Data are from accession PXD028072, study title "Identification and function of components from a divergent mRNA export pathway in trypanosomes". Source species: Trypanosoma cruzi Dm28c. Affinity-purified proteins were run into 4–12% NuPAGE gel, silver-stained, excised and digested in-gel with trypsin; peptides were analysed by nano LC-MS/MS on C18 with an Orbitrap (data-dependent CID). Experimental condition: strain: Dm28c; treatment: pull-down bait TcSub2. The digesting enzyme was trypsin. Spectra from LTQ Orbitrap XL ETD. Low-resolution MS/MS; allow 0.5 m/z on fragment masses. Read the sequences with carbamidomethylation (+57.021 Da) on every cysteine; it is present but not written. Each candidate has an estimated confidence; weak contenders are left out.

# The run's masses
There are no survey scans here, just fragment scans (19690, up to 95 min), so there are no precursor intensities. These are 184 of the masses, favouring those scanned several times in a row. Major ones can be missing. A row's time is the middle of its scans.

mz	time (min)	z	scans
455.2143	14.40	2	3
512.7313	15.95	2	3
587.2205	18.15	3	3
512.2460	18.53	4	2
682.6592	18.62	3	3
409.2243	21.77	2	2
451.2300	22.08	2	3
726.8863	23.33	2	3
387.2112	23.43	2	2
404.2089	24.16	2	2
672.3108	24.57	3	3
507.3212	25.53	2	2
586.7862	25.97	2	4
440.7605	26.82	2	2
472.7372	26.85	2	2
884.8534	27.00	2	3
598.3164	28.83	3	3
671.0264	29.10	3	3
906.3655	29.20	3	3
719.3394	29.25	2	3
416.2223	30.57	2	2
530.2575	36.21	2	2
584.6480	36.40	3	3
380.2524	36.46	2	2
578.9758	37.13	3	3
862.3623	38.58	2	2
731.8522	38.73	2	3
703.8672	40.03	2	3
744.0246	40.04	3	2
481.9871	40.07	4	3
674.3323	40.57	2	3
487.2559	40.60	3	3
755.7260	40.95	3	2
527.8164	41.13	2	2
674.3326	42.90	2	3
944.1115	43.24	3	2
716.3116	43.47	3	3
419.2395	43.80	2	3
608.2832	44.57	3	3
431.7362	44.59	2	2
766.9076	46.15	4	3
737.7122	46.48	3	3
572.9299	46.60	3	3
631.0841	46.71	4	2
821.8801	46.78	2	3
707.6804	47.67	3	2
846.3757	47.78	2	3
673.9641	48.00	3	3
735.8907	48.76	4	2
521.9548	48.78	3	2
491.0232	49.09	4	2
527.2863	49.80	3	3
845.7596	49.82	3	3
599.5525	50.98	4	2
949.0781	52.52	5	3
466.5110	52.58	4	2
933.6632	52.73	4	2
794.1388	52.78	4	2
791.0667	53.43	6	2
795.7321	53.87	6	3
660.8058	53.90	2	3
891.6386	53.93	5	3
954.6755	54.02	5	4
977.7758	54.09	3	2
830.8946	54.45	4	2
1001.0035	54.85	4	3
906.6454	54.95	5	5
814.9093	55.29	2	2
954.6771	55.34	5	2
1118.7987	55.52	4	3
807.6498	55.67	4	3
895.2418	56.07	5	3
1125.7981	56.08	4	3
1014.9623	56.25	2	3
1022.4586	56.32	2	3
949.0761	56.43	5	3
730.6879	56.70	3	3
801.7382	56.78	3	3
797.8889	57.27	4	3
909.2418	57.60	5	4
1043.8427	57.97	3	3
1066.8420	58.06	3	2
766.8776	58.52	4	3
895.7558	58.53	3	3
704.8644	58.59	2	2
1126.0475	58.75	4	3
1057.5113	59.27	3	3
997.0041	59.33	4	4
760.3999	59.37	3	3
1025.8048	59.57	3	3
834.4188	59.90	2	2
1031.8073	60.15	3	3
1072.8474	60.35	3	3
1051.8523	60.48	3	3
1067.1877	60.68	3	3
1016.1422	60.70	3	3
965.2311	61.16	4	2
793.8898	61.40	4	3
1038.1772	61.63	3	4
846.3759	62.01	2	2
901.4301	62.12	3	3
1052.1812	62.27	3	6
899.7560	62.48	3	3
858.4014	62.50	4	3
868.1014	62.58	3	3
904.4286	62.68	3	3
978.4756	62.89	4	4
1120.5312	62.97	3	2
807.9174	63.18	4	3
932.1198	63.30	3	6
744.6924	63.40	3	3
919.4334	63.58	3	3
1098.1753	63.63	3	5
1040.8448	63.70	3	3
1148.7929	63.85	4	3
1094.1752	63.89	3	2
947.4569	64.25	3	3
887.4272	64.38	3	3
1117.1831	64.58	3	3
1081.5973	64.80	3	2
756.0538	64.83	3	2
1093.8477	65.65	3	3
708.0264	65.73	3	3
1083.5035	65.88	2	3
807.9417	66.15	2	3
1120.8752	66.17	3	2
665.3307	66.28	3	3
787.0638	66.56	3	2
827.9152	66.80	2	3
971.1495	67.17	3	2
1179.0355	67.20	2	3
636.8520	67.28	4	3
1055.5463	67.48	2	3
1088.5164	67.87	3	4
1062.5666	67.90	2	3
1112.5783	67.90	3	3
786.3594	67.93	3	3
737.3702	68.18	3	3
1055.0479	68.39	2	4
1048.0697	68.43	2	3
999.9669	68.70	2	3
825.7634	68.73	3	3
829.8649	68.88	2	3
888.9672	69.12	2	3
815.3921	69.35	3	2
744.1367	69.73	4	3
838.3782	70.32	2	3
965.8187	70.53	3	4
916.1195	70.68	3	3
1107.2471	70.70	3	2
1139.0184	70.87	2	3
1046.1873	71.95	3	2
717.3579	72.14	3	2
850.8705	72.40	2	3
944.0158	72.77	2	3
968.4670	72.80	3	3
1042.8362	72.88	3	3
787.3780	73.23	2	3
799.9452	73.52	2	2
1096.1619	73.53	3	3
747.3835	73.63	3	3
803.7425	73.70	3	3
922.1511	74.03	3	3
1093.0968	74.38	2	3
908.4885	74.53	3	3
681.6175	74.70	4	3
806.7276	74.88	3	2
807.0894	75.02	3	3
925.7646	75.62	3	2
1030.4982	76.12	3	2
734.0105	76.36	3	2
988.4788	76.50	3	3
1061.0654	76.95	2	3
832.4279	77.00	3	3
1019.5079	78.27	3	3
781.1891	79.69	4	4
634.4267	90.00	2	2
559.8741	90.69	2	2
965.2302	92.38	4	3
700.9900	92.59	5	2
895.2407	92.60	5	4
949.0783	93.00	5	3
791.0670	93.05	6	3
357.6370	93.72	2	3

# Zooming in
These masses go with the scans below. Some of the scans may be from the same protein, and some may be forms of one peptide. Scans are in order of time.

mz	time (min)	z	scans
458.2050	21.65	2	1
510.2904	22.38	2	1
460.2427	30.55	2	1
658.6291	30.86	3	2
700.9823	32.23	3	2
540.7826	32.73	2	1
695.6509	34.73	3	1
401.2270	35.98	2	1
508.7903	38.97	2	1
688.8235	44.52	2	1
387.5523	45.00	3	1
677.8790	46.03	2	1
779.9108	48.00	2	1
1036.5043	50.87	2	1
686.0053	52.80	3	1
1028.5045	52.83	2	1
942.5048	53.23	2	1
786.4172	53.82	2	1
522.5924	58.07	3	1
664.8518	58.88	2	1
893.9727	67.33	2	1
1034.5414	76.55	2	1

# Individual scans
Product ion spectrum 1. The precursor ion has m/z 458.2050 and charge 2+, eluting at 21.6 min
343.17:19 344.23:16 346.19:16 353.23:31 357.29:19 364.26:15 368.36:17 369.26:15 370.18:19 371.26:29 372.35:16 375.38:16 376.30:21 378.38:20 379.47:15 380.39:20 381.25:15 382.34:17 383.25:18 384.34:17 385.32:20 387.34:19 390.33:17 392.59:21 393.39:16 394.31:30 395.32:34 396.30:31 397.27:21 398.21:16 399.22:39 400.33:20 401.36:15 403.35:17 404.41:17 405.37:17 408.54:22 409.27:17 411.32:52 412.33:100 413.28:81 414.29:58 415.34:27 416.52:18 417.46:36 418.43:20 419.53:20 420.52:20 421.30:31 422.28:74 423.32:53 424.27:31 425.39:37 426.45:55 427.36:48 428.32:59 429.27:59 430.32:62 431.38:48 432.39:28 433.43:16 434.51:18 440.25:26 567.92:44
Top candidate: none found

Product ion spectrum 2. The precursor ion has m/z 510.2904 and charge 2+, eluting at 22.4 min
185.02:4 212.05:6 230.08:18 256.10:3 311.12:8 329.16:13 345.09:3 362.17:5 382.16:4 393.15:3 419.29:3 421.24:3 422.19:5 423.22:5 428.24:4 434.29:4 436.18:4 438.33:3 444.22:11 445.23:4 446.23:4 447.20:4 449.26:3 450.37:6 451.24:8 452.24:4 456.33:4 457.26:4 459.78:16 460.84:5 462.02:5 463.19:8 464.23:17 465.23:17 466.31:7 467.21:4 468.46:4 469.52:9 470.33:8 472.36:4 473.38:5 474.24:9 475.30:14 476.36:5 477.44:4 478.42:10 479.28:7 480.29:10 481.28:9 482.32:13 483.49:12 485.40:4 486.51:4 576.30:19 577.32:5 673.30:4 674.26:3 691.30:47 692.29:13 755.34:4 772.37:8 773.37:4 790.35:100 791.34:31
Top candidate: TKVDTINTK (prob. 0.99)
Matched peaks: b2-H2O at 212.05, b2 at 230.08, b3-H2O at 311.12, b3 at 329.16, y3-NH3 at 345.09, y3 at 362.17, b4 at 444.22, b4 iso1 at 445.23, y8^2 at 459.78, y4 at 475.30, y4 iso1 at 476.36, y5 at 576.30, y5 iso1 at 577.32, y6-H2O at 673.30, y6 at 691.30, y6 iso1 at 692.29, b7-NH3 at 755.34, y7 at 790.35, y7 iso1 at 791.34

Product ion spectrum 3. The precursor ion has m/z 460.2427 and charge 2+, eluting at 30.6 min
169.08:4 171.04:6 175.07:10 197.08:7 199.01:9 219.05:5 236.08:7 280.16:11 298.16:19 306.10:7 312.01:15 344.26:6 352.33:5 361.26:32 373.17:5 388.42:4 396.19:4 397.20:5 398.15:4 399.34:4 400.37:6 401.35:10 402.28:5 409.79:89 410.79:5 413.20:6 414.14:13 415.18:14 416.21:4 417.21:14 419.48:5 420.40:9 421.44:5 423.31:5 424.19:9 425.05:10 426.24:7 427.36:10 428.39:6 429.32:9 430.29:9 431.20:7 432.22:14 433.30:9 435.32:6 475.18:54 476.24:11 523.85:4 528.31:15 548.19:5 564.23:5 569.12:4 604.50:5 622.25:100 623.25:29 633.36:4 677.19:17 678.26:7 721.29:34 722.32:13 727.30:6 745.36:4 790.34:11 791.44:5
Top candidate: TPVFYHR (prob. 0.99)
Matched peaks: a2 at 171.04, y1 at 175.07, b2 at 199.01, b3-H2O at 280.16, b3 at 298.16, y2 or y4^2 at 312.01, y5^2 at 361.26, y6^2 at 409.79, a4 at 417.21, y3 at 475.18, y3 iso1 at 476.24, y4 at 622.25, y4 iso1 at 623.25, y5 at 721.29, y5 iso1 at 722.32, b6-H2O at 727.30, b6 at 745.36

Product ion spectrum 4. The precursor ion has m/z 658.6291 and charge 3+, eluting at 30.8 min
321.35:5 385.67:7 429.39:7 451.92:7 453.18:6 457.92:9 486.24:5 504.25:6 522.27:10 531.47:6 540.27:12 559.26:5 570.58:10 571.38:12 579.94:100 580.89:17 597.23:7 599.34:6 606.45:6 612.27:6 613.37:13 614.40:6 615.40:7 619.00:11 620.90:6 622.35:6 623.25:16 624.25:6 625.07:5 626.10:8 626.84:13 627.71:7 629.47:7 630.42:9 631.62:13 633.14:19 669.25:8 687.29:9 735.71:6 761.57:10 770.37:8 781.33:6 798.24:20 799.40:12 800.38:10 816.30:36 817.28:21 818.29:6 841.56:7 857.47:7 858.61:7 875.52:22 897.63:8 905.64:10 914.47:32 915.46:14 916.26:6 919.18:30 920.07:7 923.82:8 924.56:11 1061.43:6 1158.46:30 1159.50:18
Top candidate: HSNNSFEPFGSHEQTQK (prob. 0.99)
Matched peaks: y6^2 at 385.67, y7^2 at 429.39, b4 at 453.18, y8^2 at 457.92, y4-H2O at 486.24, y4 at 504.25, y9^2 at 531.47, b5 at 540.27, b10^2 at 559.26, y10^2 at 579.94, y5 at 633.14, b6-H2O at 669.25, b6 at 687.29, b13^2 at 735.71, y13^2 at 761.57, y6 at 770.37, b7-H2O at 798.24, b7-H2O iso1 at 799.40, b7 at 816.30, b7 iso1 at 817.28, y7 at 857.47, y15^2 at 875.52, b16-H2O^2 at 905.64, y8 or b16^2 at 914.47, y16^2 at 919.18, y9 at 1061.43, y10 at 1158.46, y10 iso1 at 1159.50

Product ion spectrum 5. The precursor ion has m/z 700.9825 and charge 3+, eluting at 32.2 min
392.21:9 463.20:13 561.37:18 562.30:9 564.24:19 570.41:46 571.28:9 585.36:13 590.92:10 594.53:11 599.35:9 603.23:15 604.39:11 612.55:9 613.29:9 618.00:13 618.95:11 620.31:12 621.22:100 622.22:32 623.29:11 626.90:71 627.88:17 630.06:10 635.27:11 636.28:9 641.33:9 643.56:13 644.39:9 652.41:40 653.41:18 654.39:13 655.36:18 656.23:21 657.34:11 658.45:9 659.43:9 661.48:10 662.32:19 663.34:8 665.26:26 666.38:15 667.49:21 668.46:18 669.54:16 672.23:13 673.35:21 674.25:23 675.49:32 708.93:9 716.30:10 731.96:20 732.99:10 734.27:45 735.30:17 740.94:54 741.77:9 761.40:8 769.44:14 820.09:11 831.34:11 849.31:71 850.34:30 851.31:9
Top candidate: TPM[Oxidation]HHYAGNNLDLGTACGR (prob. 0.99)
Matched peaks: y3 at 392.21, y4 at 463.20, y5 at 564.24, b10^2 at 570.41, b5 at 620.31, y6 at 621.22, y6 iso1 at 622.22, b11^2 at 626.90, y7 at 734.27, y7 iso1 at 735.30, b13^2 at 740.94, b14^2 at 769.44, b15^2 at 820.09, y8 at 849.31, y8 iso1 at 850.34

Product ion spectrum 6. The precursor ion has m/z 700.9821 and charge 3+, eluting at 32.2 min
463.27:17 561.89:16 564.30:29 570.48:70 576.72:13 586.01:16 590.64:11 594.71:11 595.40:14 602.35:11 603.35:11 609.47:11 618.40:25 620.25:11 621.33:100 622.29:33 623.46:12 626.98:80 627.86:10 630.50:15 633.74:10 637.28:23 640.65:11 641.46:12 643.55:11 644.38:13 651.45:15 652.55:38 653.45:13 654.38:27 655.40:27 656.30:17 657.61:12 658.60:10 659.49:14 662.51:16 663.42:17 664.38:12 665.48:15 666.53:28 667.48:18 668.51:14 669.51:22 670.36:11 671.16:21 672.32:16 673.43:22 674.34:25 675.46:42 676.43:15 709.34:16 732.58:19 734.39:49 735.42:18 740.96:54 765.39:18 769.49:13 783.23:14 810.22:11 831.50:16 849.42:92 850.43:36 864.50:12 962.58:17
The same precursor as scan 5 and at about the same time. The peaks in common include scan 5's b11^2, b13^2, b14^2, y4, y5, y6, y7 and y8.
Top candidate: TPM[Oxidation]HHYAGNNLDLGTACGR (prob. 0.99)
Matched peaks: y4 at 463.27, y5 at 564.30, b10^2 at 570.48, b5 at 620.25, y6 at 621.33, y6 iso1 at 622.29, b11^2 at 626.98, b12-H2O^2 at 675.46, y7 at 734.39, y7 iso1 at 735.42, b13^2 at 740.96, b6-H2O at 765.39, b14^2 at 769.49, y8 at 849.42, y8 iso1 at 850.43, y9 at 962.58

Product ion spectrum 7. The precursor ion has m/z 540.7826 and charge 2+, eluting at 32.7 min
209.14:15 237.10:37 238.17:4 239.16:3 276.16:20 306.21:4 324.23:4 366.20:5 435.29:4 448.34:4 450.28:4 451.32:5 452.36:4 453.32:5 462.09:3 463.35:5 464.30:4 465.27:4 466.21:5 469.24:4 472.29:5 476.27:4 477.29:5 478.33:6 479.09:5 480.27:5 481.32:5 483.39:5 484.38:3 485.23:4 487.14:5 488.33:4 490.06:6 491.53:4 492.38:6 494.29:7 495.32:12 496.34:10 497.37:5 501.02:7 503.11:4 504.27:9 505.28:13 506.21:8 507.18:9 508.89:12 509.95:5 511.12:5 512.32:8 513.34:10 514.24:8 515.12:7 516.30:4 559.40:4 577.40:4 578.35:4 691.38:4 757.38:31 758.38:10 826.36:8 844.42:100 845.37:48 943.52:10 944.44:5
Top candidate: HVSPTPWTR (prob. 0.95)
Matched peaks: a2 at 209.14, b2 at 237.10, y2 at 276.16, b3-H2O at 306.21, b3 at 324.23, y8^2 at 472.29, a5 at 494.29, b5-H2O at 504.27, y6 at 757.38, y6 iso1 at 758.38, y7-H2O at 826.36, y7 at 844.42, y7 iso1 at 845.37, y8 at 943.52, y8 iso1 at 944.44

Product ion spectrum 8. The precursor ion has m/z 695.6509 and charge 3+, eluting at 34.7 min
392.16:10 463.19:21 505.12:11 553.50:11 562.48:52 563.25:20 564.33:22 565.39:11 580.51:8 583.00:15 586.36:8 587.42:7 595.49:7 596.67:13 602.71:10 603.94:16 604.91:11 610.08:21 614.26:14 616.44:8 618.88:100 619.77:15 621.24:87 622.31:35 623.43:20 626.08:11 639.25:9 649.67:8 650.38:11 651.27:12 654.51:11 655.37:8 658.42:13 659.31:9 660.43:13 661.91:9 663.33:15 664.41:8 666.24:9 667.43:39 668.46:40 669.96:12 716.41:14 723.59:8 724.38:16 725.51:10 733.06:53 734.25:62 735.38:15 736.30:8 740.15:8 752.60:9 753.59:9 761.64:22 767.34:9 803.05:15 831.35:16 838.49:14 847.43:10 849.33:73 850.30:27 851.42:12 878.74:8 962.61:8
Compared with scan 6, this peptide measures about 15.99 Da lighter. Recurring here: scan 6's y4, y5, y6, y7, y8 and y9. Moved by the same mass, divided by the ion's charge: that scan's b10^2 to 562.48, b11^2 to 618.88, b13^2 to 733.06.
Top candidate: TPMHHYAGNNLDLGTACGR (prob. 0.99)
Matched peaks: y3 at 392.16, y4 at 463.19, b9^2 at 505.12, b10^2 at 562.48, y5 at 564.33, b11^2 at 618.88, y6 at 621.24, y6 iso1 at 622.31, b12-H2O^2 at 667.43, b13^2 at 733.06, y7 at 734.25, y7 iso1 at 735.38, b6 at 767.34, y8-H2O at 831.35, b16^2 at 847.43, y8 at 849.33, y8 iso1 at 850.30, y9 at 962.61

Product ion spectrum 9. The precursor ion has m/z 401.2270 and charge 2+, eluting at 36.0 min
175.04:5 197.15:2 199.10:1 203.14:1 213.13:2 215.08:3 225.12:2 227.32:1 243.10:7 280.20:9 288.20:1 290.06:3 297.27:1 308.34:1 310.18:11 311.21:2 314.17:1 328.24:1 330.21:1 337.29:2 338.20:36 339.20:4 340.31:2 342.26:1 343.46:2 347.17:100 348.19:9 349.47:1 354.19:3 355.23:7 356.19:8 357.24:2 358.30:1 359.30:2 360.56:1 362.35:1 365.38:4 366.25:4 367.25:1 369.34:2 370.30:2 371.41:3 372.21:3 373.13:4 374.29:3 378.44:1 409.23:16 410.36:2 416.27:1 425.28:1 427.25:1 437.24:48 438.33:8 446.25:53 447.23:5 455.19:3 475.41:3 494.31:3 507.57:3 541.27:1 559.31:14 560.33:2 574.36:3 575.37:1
Top candidate: ELIVGDR (prob. 0.99)
Matched peaks: y1 at 175.04, a2 at 215.08, b2-H2O at 225.12, b2 at 243.10, y5^2 at 280.20, y2 at 290.06, b3-H2O at 338.20, y3 at 347.17, b3 at 356.19, b3 iso1 at 357.24, b4-H2O at 437.24, b4-H2O iso1 at 438.33, y4 at 446.25, y4 iso1 at 447.23, b4 at 455.19, b5-H2O at 494.31, y5 at 559.31, y5 iso1 at 560.33

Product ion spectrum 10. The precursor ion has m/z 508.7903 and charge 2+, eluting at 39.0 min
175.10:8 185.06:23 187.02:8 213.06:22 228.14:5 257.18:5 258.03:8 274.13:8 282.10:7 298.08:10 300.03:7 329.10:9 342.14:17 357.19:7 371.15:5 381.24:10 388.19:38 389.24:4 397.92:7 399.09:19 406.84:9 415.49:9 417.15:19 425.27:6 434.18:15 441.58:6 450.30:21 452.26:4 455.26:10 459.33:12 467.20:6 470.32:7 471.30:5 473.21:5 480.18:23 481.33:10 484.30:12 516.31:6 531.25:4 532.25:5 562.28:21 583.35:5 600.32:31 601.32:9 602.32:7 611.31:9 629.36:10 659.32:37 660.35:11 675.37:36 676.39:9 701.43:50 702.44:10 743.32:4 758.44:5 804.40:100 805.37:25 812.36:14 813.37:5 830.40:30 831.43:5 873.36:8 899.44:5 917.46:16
Top candidate: VSETVLNVR (prob. 0.99)
Matched peaks: y1 at 175.10, b2 at 187.02, y2-NH3 at 257.18, y2 at 274.13, b3-H2O at 298.08, y3-NH3 at 371.15, y3 at 388.19, b4-H2O at 399.09, b4 at 417.15, y8^2 at 459.33, y4-NH3 at 484.30, b5 at 516.31, y5-NH3 at 583.35, y5 at 600.32, y5 iso1 at 601.32, b6-H2O at 611.31, b6 at 629.36, y6 at 701.43, y6 iso1 at 702.44, b7 at 743.32, y7 at 830.40, y7 iso1 at 831.43, y8-H2O at 899.44, y8 at 917.46

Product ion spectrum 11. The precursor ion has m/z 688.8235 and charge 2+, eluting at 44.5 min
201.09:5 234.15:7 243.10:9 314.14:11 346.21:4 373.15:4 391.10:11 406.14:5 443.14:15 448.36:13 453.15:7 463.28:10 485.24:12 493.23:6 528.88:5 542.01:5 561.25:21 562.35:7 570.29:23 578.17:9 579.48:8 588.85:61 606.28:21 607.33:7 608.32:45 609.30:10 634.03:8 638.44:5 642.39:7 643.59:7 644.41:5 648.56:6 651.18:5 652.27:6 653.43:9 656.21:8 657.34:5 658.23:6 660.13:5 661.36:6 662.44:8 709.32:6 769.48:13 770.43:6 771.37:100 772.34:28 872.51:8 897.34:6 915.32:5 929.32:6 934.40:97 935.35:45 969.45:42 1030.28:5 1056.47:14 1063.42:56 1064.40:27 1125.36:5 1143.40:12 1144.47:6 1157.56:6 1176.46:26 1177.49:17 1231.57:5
Top candidate: AEIEYYCTLSK (prob. 0.99)
Matched peaks: b2 at 201.09, y2 at 234.15, b3 at 314.14, b4 at 443.14, y4 at 448.36, y9^2 at 588.85, b5 at 606.28, b5 iso1 at 607.33, y5 at 608.32, y5 iso1 at 609.30, y10^2 at 653.43, y6 at 771.37, y6 iso1 at 772.34, b7 at 929.32, y7 at 934.40, y7 iso1 at 935.35, b8 at 1030.28, y8 at 1063.42, y8 iso1 at 1064.40, b9 at 1143.40, b9 iso1 at 1144.47, y9 at 1176.46, y9 iso1 at 1177.49

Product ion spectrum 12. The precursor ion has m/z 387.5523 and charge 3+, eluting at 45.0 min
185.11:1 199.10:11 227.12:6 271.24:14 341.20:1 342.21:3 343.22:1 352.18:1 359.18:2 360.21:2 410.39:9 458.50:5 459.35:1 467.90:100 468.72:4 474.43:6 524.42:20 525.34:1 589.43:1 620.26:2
Top candidate: LLDYDPLRR (prob. 0.99)
Matched peaks: a2 at 199.10, b2 at 227.12, y4^2 at 271.24, b3 at 342.21, y6^2 at 410.39, y7^2 at 467.90, y8^2 at 524.42, b5 at 620.26

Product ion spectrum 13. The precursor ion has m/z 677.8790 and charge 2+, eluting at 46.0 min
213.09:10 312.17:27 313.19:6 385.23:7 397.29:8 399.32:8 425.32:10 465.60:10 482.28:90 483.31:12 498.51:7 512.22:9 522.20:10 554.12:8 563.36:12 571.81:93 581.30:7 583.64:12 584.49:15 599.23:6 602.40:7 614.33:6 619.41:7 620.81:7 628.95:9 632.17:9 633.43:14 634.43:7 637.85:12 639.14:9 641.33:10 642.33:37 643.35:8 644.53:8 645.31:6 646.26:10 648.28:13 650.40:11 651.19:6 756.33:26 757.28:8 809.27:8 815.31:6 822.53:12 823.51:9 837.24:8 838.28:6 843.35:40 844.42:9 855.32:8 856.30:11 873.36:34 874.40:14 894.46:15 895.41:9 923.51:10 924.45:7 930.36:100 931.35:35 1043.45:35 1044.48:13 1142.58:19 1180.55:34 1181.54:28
Top candidate: LVVISSNCPPIR (prob. 0.99)
Matched peaks: b2 at 213.09, b3 at 312.17, y3 at 385.23, a4 at 397.29, b4 at 425.32, y8^2 at 465.60, y4 at 482.28, y4 iso1 at 483.31, b5 at 512.22, y9^2 at 522.20, y10^2 at 571.81, b6-H2O at 581.30, b6 at 599.23, y5 at 642.33, y5 iso1 at 643.35, y6 at 756.33, y6 iso1 at 757.28, y7 at 843.35, y7 iso1 at 844.42, b8-H2O at 855.32, b8-NH3 at 856.30, b8 at 873.36, b8 iso1 at 874.40, y8 at 930.36, y8 iso1 at 931.35, y9 at 1043.45, y9 iso1 at 1044.48, y10 at 1142.58, b11 at 1180.55, b11 iso1 at 1181.54

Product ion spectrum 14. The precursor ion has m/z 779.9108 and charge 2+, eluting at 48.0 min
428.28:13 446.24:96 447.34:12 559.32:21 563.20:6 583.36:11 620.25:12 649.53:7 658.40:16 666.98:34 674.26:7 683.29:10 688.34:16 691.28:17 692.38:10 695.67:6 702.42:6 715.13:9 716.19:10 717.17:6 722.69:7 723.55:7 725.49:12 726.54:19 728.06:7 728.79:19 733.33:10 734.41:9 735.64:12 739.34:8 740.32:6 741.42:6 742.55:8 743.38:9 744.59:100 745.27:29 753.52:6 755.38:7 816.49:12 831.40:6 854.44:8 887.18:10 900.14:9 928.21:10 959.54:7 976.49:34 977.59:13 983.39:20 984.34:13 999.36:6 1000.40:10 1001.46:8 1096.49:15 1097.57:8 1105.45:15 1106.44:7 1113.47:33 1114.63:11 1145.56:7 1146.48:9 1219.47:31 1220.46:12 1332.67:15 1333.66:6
Top candidate: LLLNECQELPTTK (prob. 0.99)
Matched peaks: y4-H2O at 428.28, y4 at 446.24, y4 iso1 at 447.34, y5 at 559.32, b5 at 583.36, y11^2 at 666.98, y6 at 688.34, y12^2 at 723.55, b6 at 743.38, y7 at 816.49, b7-NH3 at 854.44, y8-NH3 at 959.54, y8 at 976.49, y8 iso1 at 977.59, b8-NH3 at 983.39, b8-NH3 iso1 at 984.34, b8 at 1000.40, b8 iso1 at 1001.46, b9-NH3 at 1096.49, b9-NH3 iso1 at 1097.57, y9 at 1105.45, y9 iso1 at 1106.44, b9 at 1113.47, b9 iso1 at 1114.63, y10 at 1219.47, y10 iso1 at 1220.46, y11 at 1332.67, y11 iso1 at 1333.66

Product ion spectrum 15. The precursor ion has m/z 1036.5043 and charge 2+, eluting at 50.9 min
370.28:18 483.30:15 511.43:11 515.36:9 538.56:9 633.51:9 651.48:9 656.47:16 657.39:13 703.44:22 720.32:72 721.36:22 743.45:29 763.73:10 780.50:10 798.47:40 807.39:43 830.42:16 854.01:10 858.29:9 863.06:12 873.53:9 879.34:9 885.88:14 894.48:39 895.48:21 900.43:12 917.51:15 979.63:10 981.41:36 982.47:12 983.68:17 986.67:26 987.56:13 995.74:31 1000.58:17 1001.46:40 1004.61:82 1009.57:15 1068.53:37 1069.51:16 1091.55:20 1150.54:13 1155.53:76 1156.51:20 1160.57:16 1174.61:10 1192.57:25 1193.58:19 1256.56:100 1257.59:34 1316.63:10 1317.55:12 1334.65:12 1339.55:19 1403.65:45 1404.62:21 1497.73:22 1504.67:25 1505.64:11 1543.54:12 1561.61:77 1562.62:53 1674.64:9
Top candidate: IGLGGIGTFTSSSSSPNSM[Oxidation]QK (prob. 0.99)
Matched peaks: a5 at 370.28, a6 at 483.30, b6 at 511.43, b8-H2O at 651.48, y6 at 720.32, y6 iso1 at 721.36, b9-H2O at 798.47, y7 at 807.39, y8 at 894.48, y8 iso1 at 895.48, b10 at 917.51, y9 at 981.41, y9 iso1 at 982.47, b11 at 1004.61, y10 at 1068.53, y10 iso1 at 1069.51, b12 at 1091.55, y11 at 1155.53, y11 iso1 at 1156.51, b13-H2O at 1160.57, y12 at 1256.56, y12 iso1 at 1257.59, b15-H2O at 1334.65, y13 at 1403.65, y13 iso1 at 1404.62, y14 at 1504.67, y14 iso1 at 1505.64, y15 at 1561.61, y15 iso1 at 1562.62, y16 at 1674.64

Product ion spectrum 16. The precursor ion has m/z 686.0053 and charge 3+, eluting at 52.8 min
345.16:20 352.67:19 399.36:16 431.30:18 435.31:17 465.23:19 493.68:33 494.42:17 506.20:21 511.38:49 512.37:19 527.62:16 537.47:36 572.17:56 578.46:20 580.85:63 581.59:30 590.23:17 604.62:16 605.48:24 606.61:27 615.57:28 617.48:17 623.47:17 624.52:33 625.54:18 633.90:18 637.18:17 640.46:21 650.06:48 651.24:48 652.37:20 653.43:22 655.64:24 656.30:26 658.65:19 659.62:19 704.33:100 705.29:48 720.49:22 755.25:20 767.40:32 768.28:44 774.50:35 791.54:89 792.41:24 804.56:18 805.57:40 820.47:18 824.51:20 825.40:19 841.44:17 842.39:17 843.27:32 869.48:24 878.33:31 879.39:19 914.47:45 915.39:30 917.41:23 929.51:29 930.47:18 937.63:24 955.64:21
Relative to scan 15, this peptide measures about 16.00 Da lighter. Shared peaks include scan 15's b6 and b10. Shifted by that mass: that scan's y6 to 704.33, y7 to 791.54, y8 to 878.33.
Top candidate: IGLGGIGTFTSSSSSPNSMQK (prob. 0.90)
Matched peaks: b6 at 511.38, b6 iso1 at 512.37, b12-H2O^2 at 537.47, b13-H2O^2 at 580.85, b13^2 or y5-NH3 at 590.23, b14-H2O^2 at 624.52, y6 at 704.33, y6 iso1 at 705.29, y7 at 791.54, y7 iso1 at 792.41, y8 at 878.33, y8 iso1 at 879.39, b10 at 917.41, b20^2 at 955.64

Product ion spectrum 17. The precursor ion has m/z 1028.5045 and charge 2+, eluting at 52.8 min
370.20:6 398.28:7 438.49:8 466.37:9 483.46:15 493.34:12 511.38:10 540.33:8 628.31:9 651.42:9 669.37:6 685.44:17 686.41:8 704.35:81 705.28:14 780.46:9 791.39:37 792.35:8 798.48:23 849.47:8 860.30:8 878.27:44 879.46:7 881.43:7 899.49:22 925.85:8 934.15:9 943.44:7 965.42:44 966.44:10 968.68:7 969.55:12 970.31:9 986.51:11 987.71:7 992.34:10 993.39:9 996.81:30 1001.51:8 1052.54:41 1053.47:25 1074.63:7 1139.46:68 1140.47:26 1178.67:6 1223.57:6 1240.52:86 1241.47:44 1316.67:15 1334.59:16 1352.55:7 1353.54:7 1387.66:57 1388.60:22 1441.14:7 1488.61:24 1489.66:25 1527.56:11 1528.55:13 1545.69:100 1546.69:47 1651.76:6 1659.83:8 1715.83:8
Same neutral mass as scan 16, at another charge and at about the same time. The peaks in common include scan 16's b6, y6, y7 and y8.
Top candidate: IGLGGIGTFTSSSSSPNSMQK (prob. 0.99)
Matched peaks: a5 at 370.20, b5 at 398.28, b6-H2O or y4 at 493.34, b6 at 511.38, a7 at 540.33, b8-H2O at 651.42, b8 at 669.37, y13-H2O^2 at 685.44, y6 at 704.35, y6 iso1 at 705.28, y7 at 791.39, y7 iso1 at 792.35, b9-H2O at 798.48, y17-H2O^2 at 849.47, y8-H2O at 860.30, y8 at 878.27, y8 iso1 at 879.46, b10-H2O at 899.49, y19^2 at 943.44, y9 at 965.42, y9 iso1 at 966.44, b11-H2O at 986.51, y10 at 1052.54, y10 iso1 at 1053.47, b12-NH3 at 1074.63, y11 at 1139.46, y11 iso1 at 1140.47, b13 at 1178.67, y12-NH3 at 1223.57, y12 at 1240.52, y12 iso1 at 1241.47, b15-H2O at 1334.59, b15 at 1352.55, b15 iso1 at 1353.54, y13 at 1387.66, y13 iso1 at 1388.60, y14 at 1488.61, y14 iso1 at 1489.66, y15 at 1545.69, y15 iso1 at 1546.69, y17 at 1715.83

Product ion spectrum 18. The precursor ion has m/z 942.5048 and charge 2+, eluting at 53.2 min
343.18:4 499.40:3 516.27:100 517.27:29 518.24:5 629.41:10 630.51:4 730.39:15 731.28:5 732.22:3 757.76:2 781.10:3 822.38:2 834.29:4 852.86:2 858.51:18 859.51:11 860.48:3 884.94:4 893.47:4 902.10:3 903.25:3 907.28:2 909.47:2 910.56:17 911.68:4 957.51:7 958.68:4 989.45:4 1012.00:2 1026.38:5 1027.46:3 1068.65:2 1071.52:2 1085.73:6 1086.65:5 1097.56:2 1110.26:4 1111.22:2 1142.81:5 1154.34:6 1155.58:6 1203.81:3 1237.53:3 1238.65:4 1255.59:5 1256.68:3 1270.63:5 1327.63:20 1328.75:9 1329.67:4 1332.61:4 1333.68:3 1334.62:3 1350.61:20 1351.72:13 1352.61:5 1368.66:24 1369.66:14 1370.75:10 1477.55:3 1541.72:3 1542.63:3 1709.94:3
Top candidate: LAADSVGGQQVQTIPMIR (prob. 0.99)
Matched peaks: a4 at 343.18, y4 at 516.27, y4 iso1 at 517.27, y5 at 629.41, y5 iso1 at 630.51, y6 at 730.39, y6 iso1 at 731.28, y7 at 858.51, y7 iso1 at 859.51, b10-H2O at 909.47, y8 at 957.51, y8 iso1 at 958.68, b11 at 1026.38, b11 iso1 at 1027.46, b13-H2O at 1237.53, b13-NH3 at 1238.65, b13 at 1255.59, b13 iso1 at 1256.68, y11 at 1270.63, y12 at 1327.63, y12 iso1 at 1328.75, b14-H2O at 1350.61, b14-H2O iso1 at 1351.72, b14 at 1368.66, b14 iso1 at 1369.66, b17 at 1709.94

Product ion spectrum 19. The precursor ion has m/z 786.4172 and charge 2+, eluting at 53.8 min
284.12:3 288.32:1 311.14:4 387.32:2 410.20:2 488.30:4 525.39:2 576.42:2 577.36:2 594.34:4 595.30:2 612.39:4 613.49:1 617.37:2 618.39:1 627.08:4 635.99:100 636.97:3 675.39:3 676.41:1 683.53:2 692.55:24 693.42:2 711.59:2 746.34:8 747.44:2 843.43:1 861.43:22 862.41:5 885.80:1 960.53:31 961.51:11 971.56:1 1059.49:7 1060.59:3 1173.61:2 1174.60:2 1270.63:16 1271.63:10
Top candidate: STLPNVVDEETVLR (prob. 0.99)
Matched peaks: b3-H2O at 284.12, y3 at 387.32, y4 at 488.30, b6-H2O at 594.34, b6 at 612.39, b6 iso1 at 613.49, y5 at 617.37, y5 iso1 at 618.39, y11^2 at 635.99, y12^2 at 692.55, b7 at 711.59, y6 at 746.34, y6 iso1 at 747.44, y7-H2O at 843.43, y7 at 861.43, y7 iso1 at 862.41, y8 at 960.53, y8 iso1 at 961.51, y9 at 1059.49, y9 iso1 at 1060.59, y10 at 1173.61, y10 iso1 at 1174.60, y11 at 1270.63, y11 iso1 at 1271.63

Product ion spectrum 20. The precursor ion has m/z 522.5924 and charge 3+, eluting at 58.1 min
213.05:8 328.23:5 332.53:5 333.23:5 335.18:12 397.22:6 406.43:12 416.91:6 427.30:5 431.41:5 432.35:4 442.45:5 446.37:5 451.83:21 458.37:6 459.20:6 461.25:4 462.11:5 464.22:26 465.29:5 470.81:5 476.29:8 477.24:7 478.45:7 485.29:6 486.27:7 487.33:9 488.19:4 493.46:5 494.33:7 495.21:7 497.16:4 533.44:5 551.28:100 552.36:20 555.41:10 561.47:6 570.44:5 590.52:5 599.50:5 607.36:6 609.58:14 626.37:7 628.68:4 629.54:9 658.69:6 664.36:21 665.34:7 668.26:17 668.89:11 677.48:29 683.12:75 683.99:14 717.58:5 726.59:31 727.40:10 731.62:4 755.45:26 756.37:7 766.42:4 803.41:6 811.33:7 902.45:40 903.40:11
Top candidate: VIDVGAAEFLSECR (prob. 0.99)
Matched peaks: b3 at 328.23, y2 at 335.18, y6^2 at 406.43, b4 at 427.30, b9^2 at 451.83, y3 at 464.22, y3 iso1 at 465.29, y7^2 at 470.81, y4 at 551.28, y4 iso1 at 552.36, b6 at 555.41, y10^2 at 570.44, b7 at 626.37, y5 at 664.36, y5 iso1 at 665.34, y12^2 at 677.48, b8 at 755.45, b8 iso1 at 756.37, y6 at 811.33, b9 at 902.45, b9 iso1 at 903.40

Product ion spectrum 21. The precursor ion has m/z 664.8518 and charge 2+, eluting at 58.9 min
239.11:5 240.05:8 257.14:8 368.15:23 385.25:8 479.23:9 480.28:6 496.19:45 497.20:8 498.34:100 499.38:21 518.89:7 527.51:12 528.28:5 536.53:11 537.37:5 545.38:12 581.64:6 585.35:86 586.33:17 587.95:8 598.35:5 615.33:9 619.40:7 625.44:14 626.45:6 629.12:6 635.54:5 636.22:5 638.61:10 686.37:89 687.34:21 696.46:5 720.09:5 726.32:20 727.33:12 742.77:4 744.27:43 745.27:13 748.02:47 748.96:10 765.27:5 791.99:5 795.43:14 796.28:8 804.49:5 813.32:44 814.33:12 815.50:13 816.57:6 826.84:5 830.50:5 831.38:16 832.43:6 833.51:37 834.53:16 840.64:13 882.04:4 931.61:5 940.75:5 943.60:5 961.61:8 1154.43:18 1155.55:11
Top candidate: [Gln->pyro-Glu]-QQQQFTSPLLR (prob. 0.99)
Matched peaks: b2 at 240.05, b3 at 368.15, b4-NH3 at 479.23, b4 at 496.19, b4 iso1 at 497.20, y4 at 498.34, y4 iso1 at 499.38, y9-H2O^2 at 536.53, y9^2 at 545.38, y5 at 585.35, y5 iso1 at 586.33, y6 at 686.37, y6 iso1 at 687.34, b6-H2O at 726.32, b6 at 744.27, b6 iso1 at 745.27, b7-H2O at 813.32, y7-H2O at 815.50, y7-H2O iso1 at 816.57, b7 at 831.38, b7 iso1 at 832.43, y7 at 833.51, y7 iso1 at 834.53, y8-H2O at 943.60, y8 at 961.61, b10 at 1154.43, b10 iso1 at 1155.55

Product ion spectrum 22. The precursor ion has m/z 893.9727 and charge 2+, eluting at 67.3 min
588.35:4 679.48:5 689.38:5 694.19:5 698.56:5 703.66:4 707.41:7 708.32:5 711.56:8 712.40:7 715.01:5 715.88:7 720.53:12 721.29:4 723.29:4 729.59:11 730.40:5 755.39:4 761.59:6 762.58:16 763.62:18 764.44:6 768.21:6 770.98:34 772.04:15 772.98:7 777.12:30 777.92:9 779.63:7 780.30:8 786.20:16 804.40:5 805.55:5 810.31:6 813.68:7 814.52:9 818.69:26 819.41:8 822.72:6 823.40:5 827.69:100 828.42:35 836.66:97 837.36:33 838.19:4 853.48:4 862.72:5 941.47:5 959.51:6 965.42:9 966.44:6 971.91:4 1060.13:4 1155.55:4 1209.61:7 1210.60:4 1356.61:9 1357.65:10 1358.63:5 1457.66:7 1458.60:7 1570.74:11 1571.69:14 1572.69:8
Top candidate: ITATEALQHPFFTLTP (prob. 0.99)
Matched peaks: b13^2 at 729.59, y7-H2O at 804.40, b8-H2O at 810.31, b8 at 828.42, b15^2 at 836.66, y15^2 at 837.36, y8-H2O at 941.47, y8 at 959.51, b9 at 965.42, b9 iso1 at 966.44, b11 at 1209.61, b11 iso1 at 1210.60, b12 at 1356.61, b12 iso1 at 1357.65, b13 at 1457.66, b13 iso1 at 1458.60, b14 at 1570.74, b14 iso1 at 1571.69

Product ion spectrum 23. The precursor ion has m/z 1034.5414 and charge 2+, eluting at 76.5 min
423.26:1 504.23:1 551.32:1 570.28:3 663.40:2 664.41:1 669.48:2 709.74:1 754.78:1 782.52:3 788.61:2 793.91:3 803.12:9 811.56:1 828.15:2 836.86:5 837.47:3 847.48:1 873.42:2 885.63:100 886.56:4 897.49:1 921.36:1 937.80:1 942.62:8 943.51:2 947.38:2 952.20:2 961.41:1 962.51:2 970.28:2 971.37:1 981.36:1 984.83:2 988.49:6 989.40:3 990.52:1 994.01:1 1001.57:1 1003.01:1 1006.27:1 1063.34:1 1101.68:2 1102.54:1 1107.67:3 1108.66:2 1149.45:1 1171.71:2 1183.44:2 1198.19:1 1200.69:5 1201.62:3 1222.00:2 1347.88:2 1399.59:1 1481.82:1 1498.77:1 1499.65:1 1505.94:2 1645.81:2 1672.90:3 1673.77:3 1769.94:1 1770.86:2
Top candidate: ALNPPPEQNPLDLVFKEF (prob. 0.99)
Matched peaks: y4 at 570.28, y6 at 782.52, y14^2 at 836.86, y15^2 at 885.63, y16^2 at 942.62, b17^2 at 952.20, y9 at 1107.67, y9 iso1 at 1108.66, b11 at 1171.71, y14 at 1672.90, y14 iso1 at 1673.77

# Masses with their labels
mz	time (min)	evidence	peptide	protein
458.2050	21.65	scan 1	unknown	-
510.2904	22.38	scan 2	TKVDTINTK	Putative 60S ribosomal protein L30 (A0A2V2WSG1)
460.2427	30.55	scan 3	TPVFYHR	Protein kinase (V5B2C1)
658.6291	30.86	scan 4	HSNNSFEPFGSHEQTQK	Protein kinase (V5B2C1)
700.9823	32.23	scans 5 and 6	TPM[Oxidation]HHYAGNNLDLGTACGR	Putative 60S ribosomal protein L30 (A0A2V2WSG1)
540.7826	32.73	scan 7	HVSPTPWTR	Protein kinase (V5B2C1)
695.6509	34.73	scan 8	TPMHHYAGNNLDLGTACGR	Putative 60S ribosomal protein L30 (A0A2V2WSG1)
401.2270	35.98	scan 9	ELIVGDR	ATPase alpha subunit (V5AVB0)
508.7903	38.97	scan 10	VSETVLNVR	Protein kinase (V5B2C1)
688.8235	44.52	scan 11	AEIEYYCTLSK	Putative 60S ribosomal protein L30 (A0A2V2WSG1)
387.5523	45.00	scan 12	LLDYDPLRR	Protein kinase (V5B2C1)
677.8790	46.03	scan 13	LVVISSNCPPIR	Putative 60S ribosomal protein L30 (A0A2V2WSG1)
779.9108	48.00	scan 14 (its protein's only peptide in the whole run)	LLLNECQELPTTK	Ribosome biogenesis regulatory protein (A0A7J6YJ97) (rests on one peptide)
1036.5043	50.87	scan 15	IGLGGIGTFTSSSSSPNSM[Oxidation]QK	Protein kinase (V5B2C1)
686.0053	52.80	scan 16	IGLGGIGTFTSSSSSPNSMQK	Protein kinase (V5B2C1)
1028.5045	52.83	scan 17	IGLGGIGTFTSSSSSPNSMQK	Protein kinase (V5B2C1)
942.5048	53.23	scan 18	LAADSVGGQQVQTIPMIR	ATPase alpha subunit (V5AVB0)
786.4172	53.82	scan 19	STLPNVVDEETVLR	Protein kinase (V5B2C1)
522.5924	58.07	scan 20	VIDVGAAEFLSECR	Protein kinase (V5B2C1)
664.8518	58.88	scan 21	[Gln->pyro-Glu]-QQQQFTSPLLR	Protein kinase (V5B2C1)
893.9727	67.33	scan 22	ITATEALQHPFFTLTP	Protein kinase (V5B2C1)
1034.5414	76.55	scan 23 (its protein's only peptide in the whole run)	ALNPPPEQNPLDLVFKEF	Ribosome biogenesis protein (V5C1R2) (rests on one peptide)

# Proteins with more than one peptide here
- Scans 2, 5, 6, 8, 11 and 13: 4 peptides of Putative 60S ribosomal protein L30 (C3747_62g140, A0A2V2WSG1). These scans cover residues 7-15, 43-54 and 56-85 of its 105 residues.
- Scans 3, 4, 7, 10, 12, 15, 16, 17, 19, 20, 21 and 22: 10 peptides of Protein kinase (TCDM_03927, V5B2C1). These scans cover residues 97-107, 110-118, 291-304, 369-406, 410-418, 427-440, 449-455 and 600-624 of its 624 residues.
- Scans 9 and 18: 2 peptides of ATPase alpha subunit (TCDM_07023, V5AVB0). These scans cover residues 199-205 and 434-451 of its 581 residues.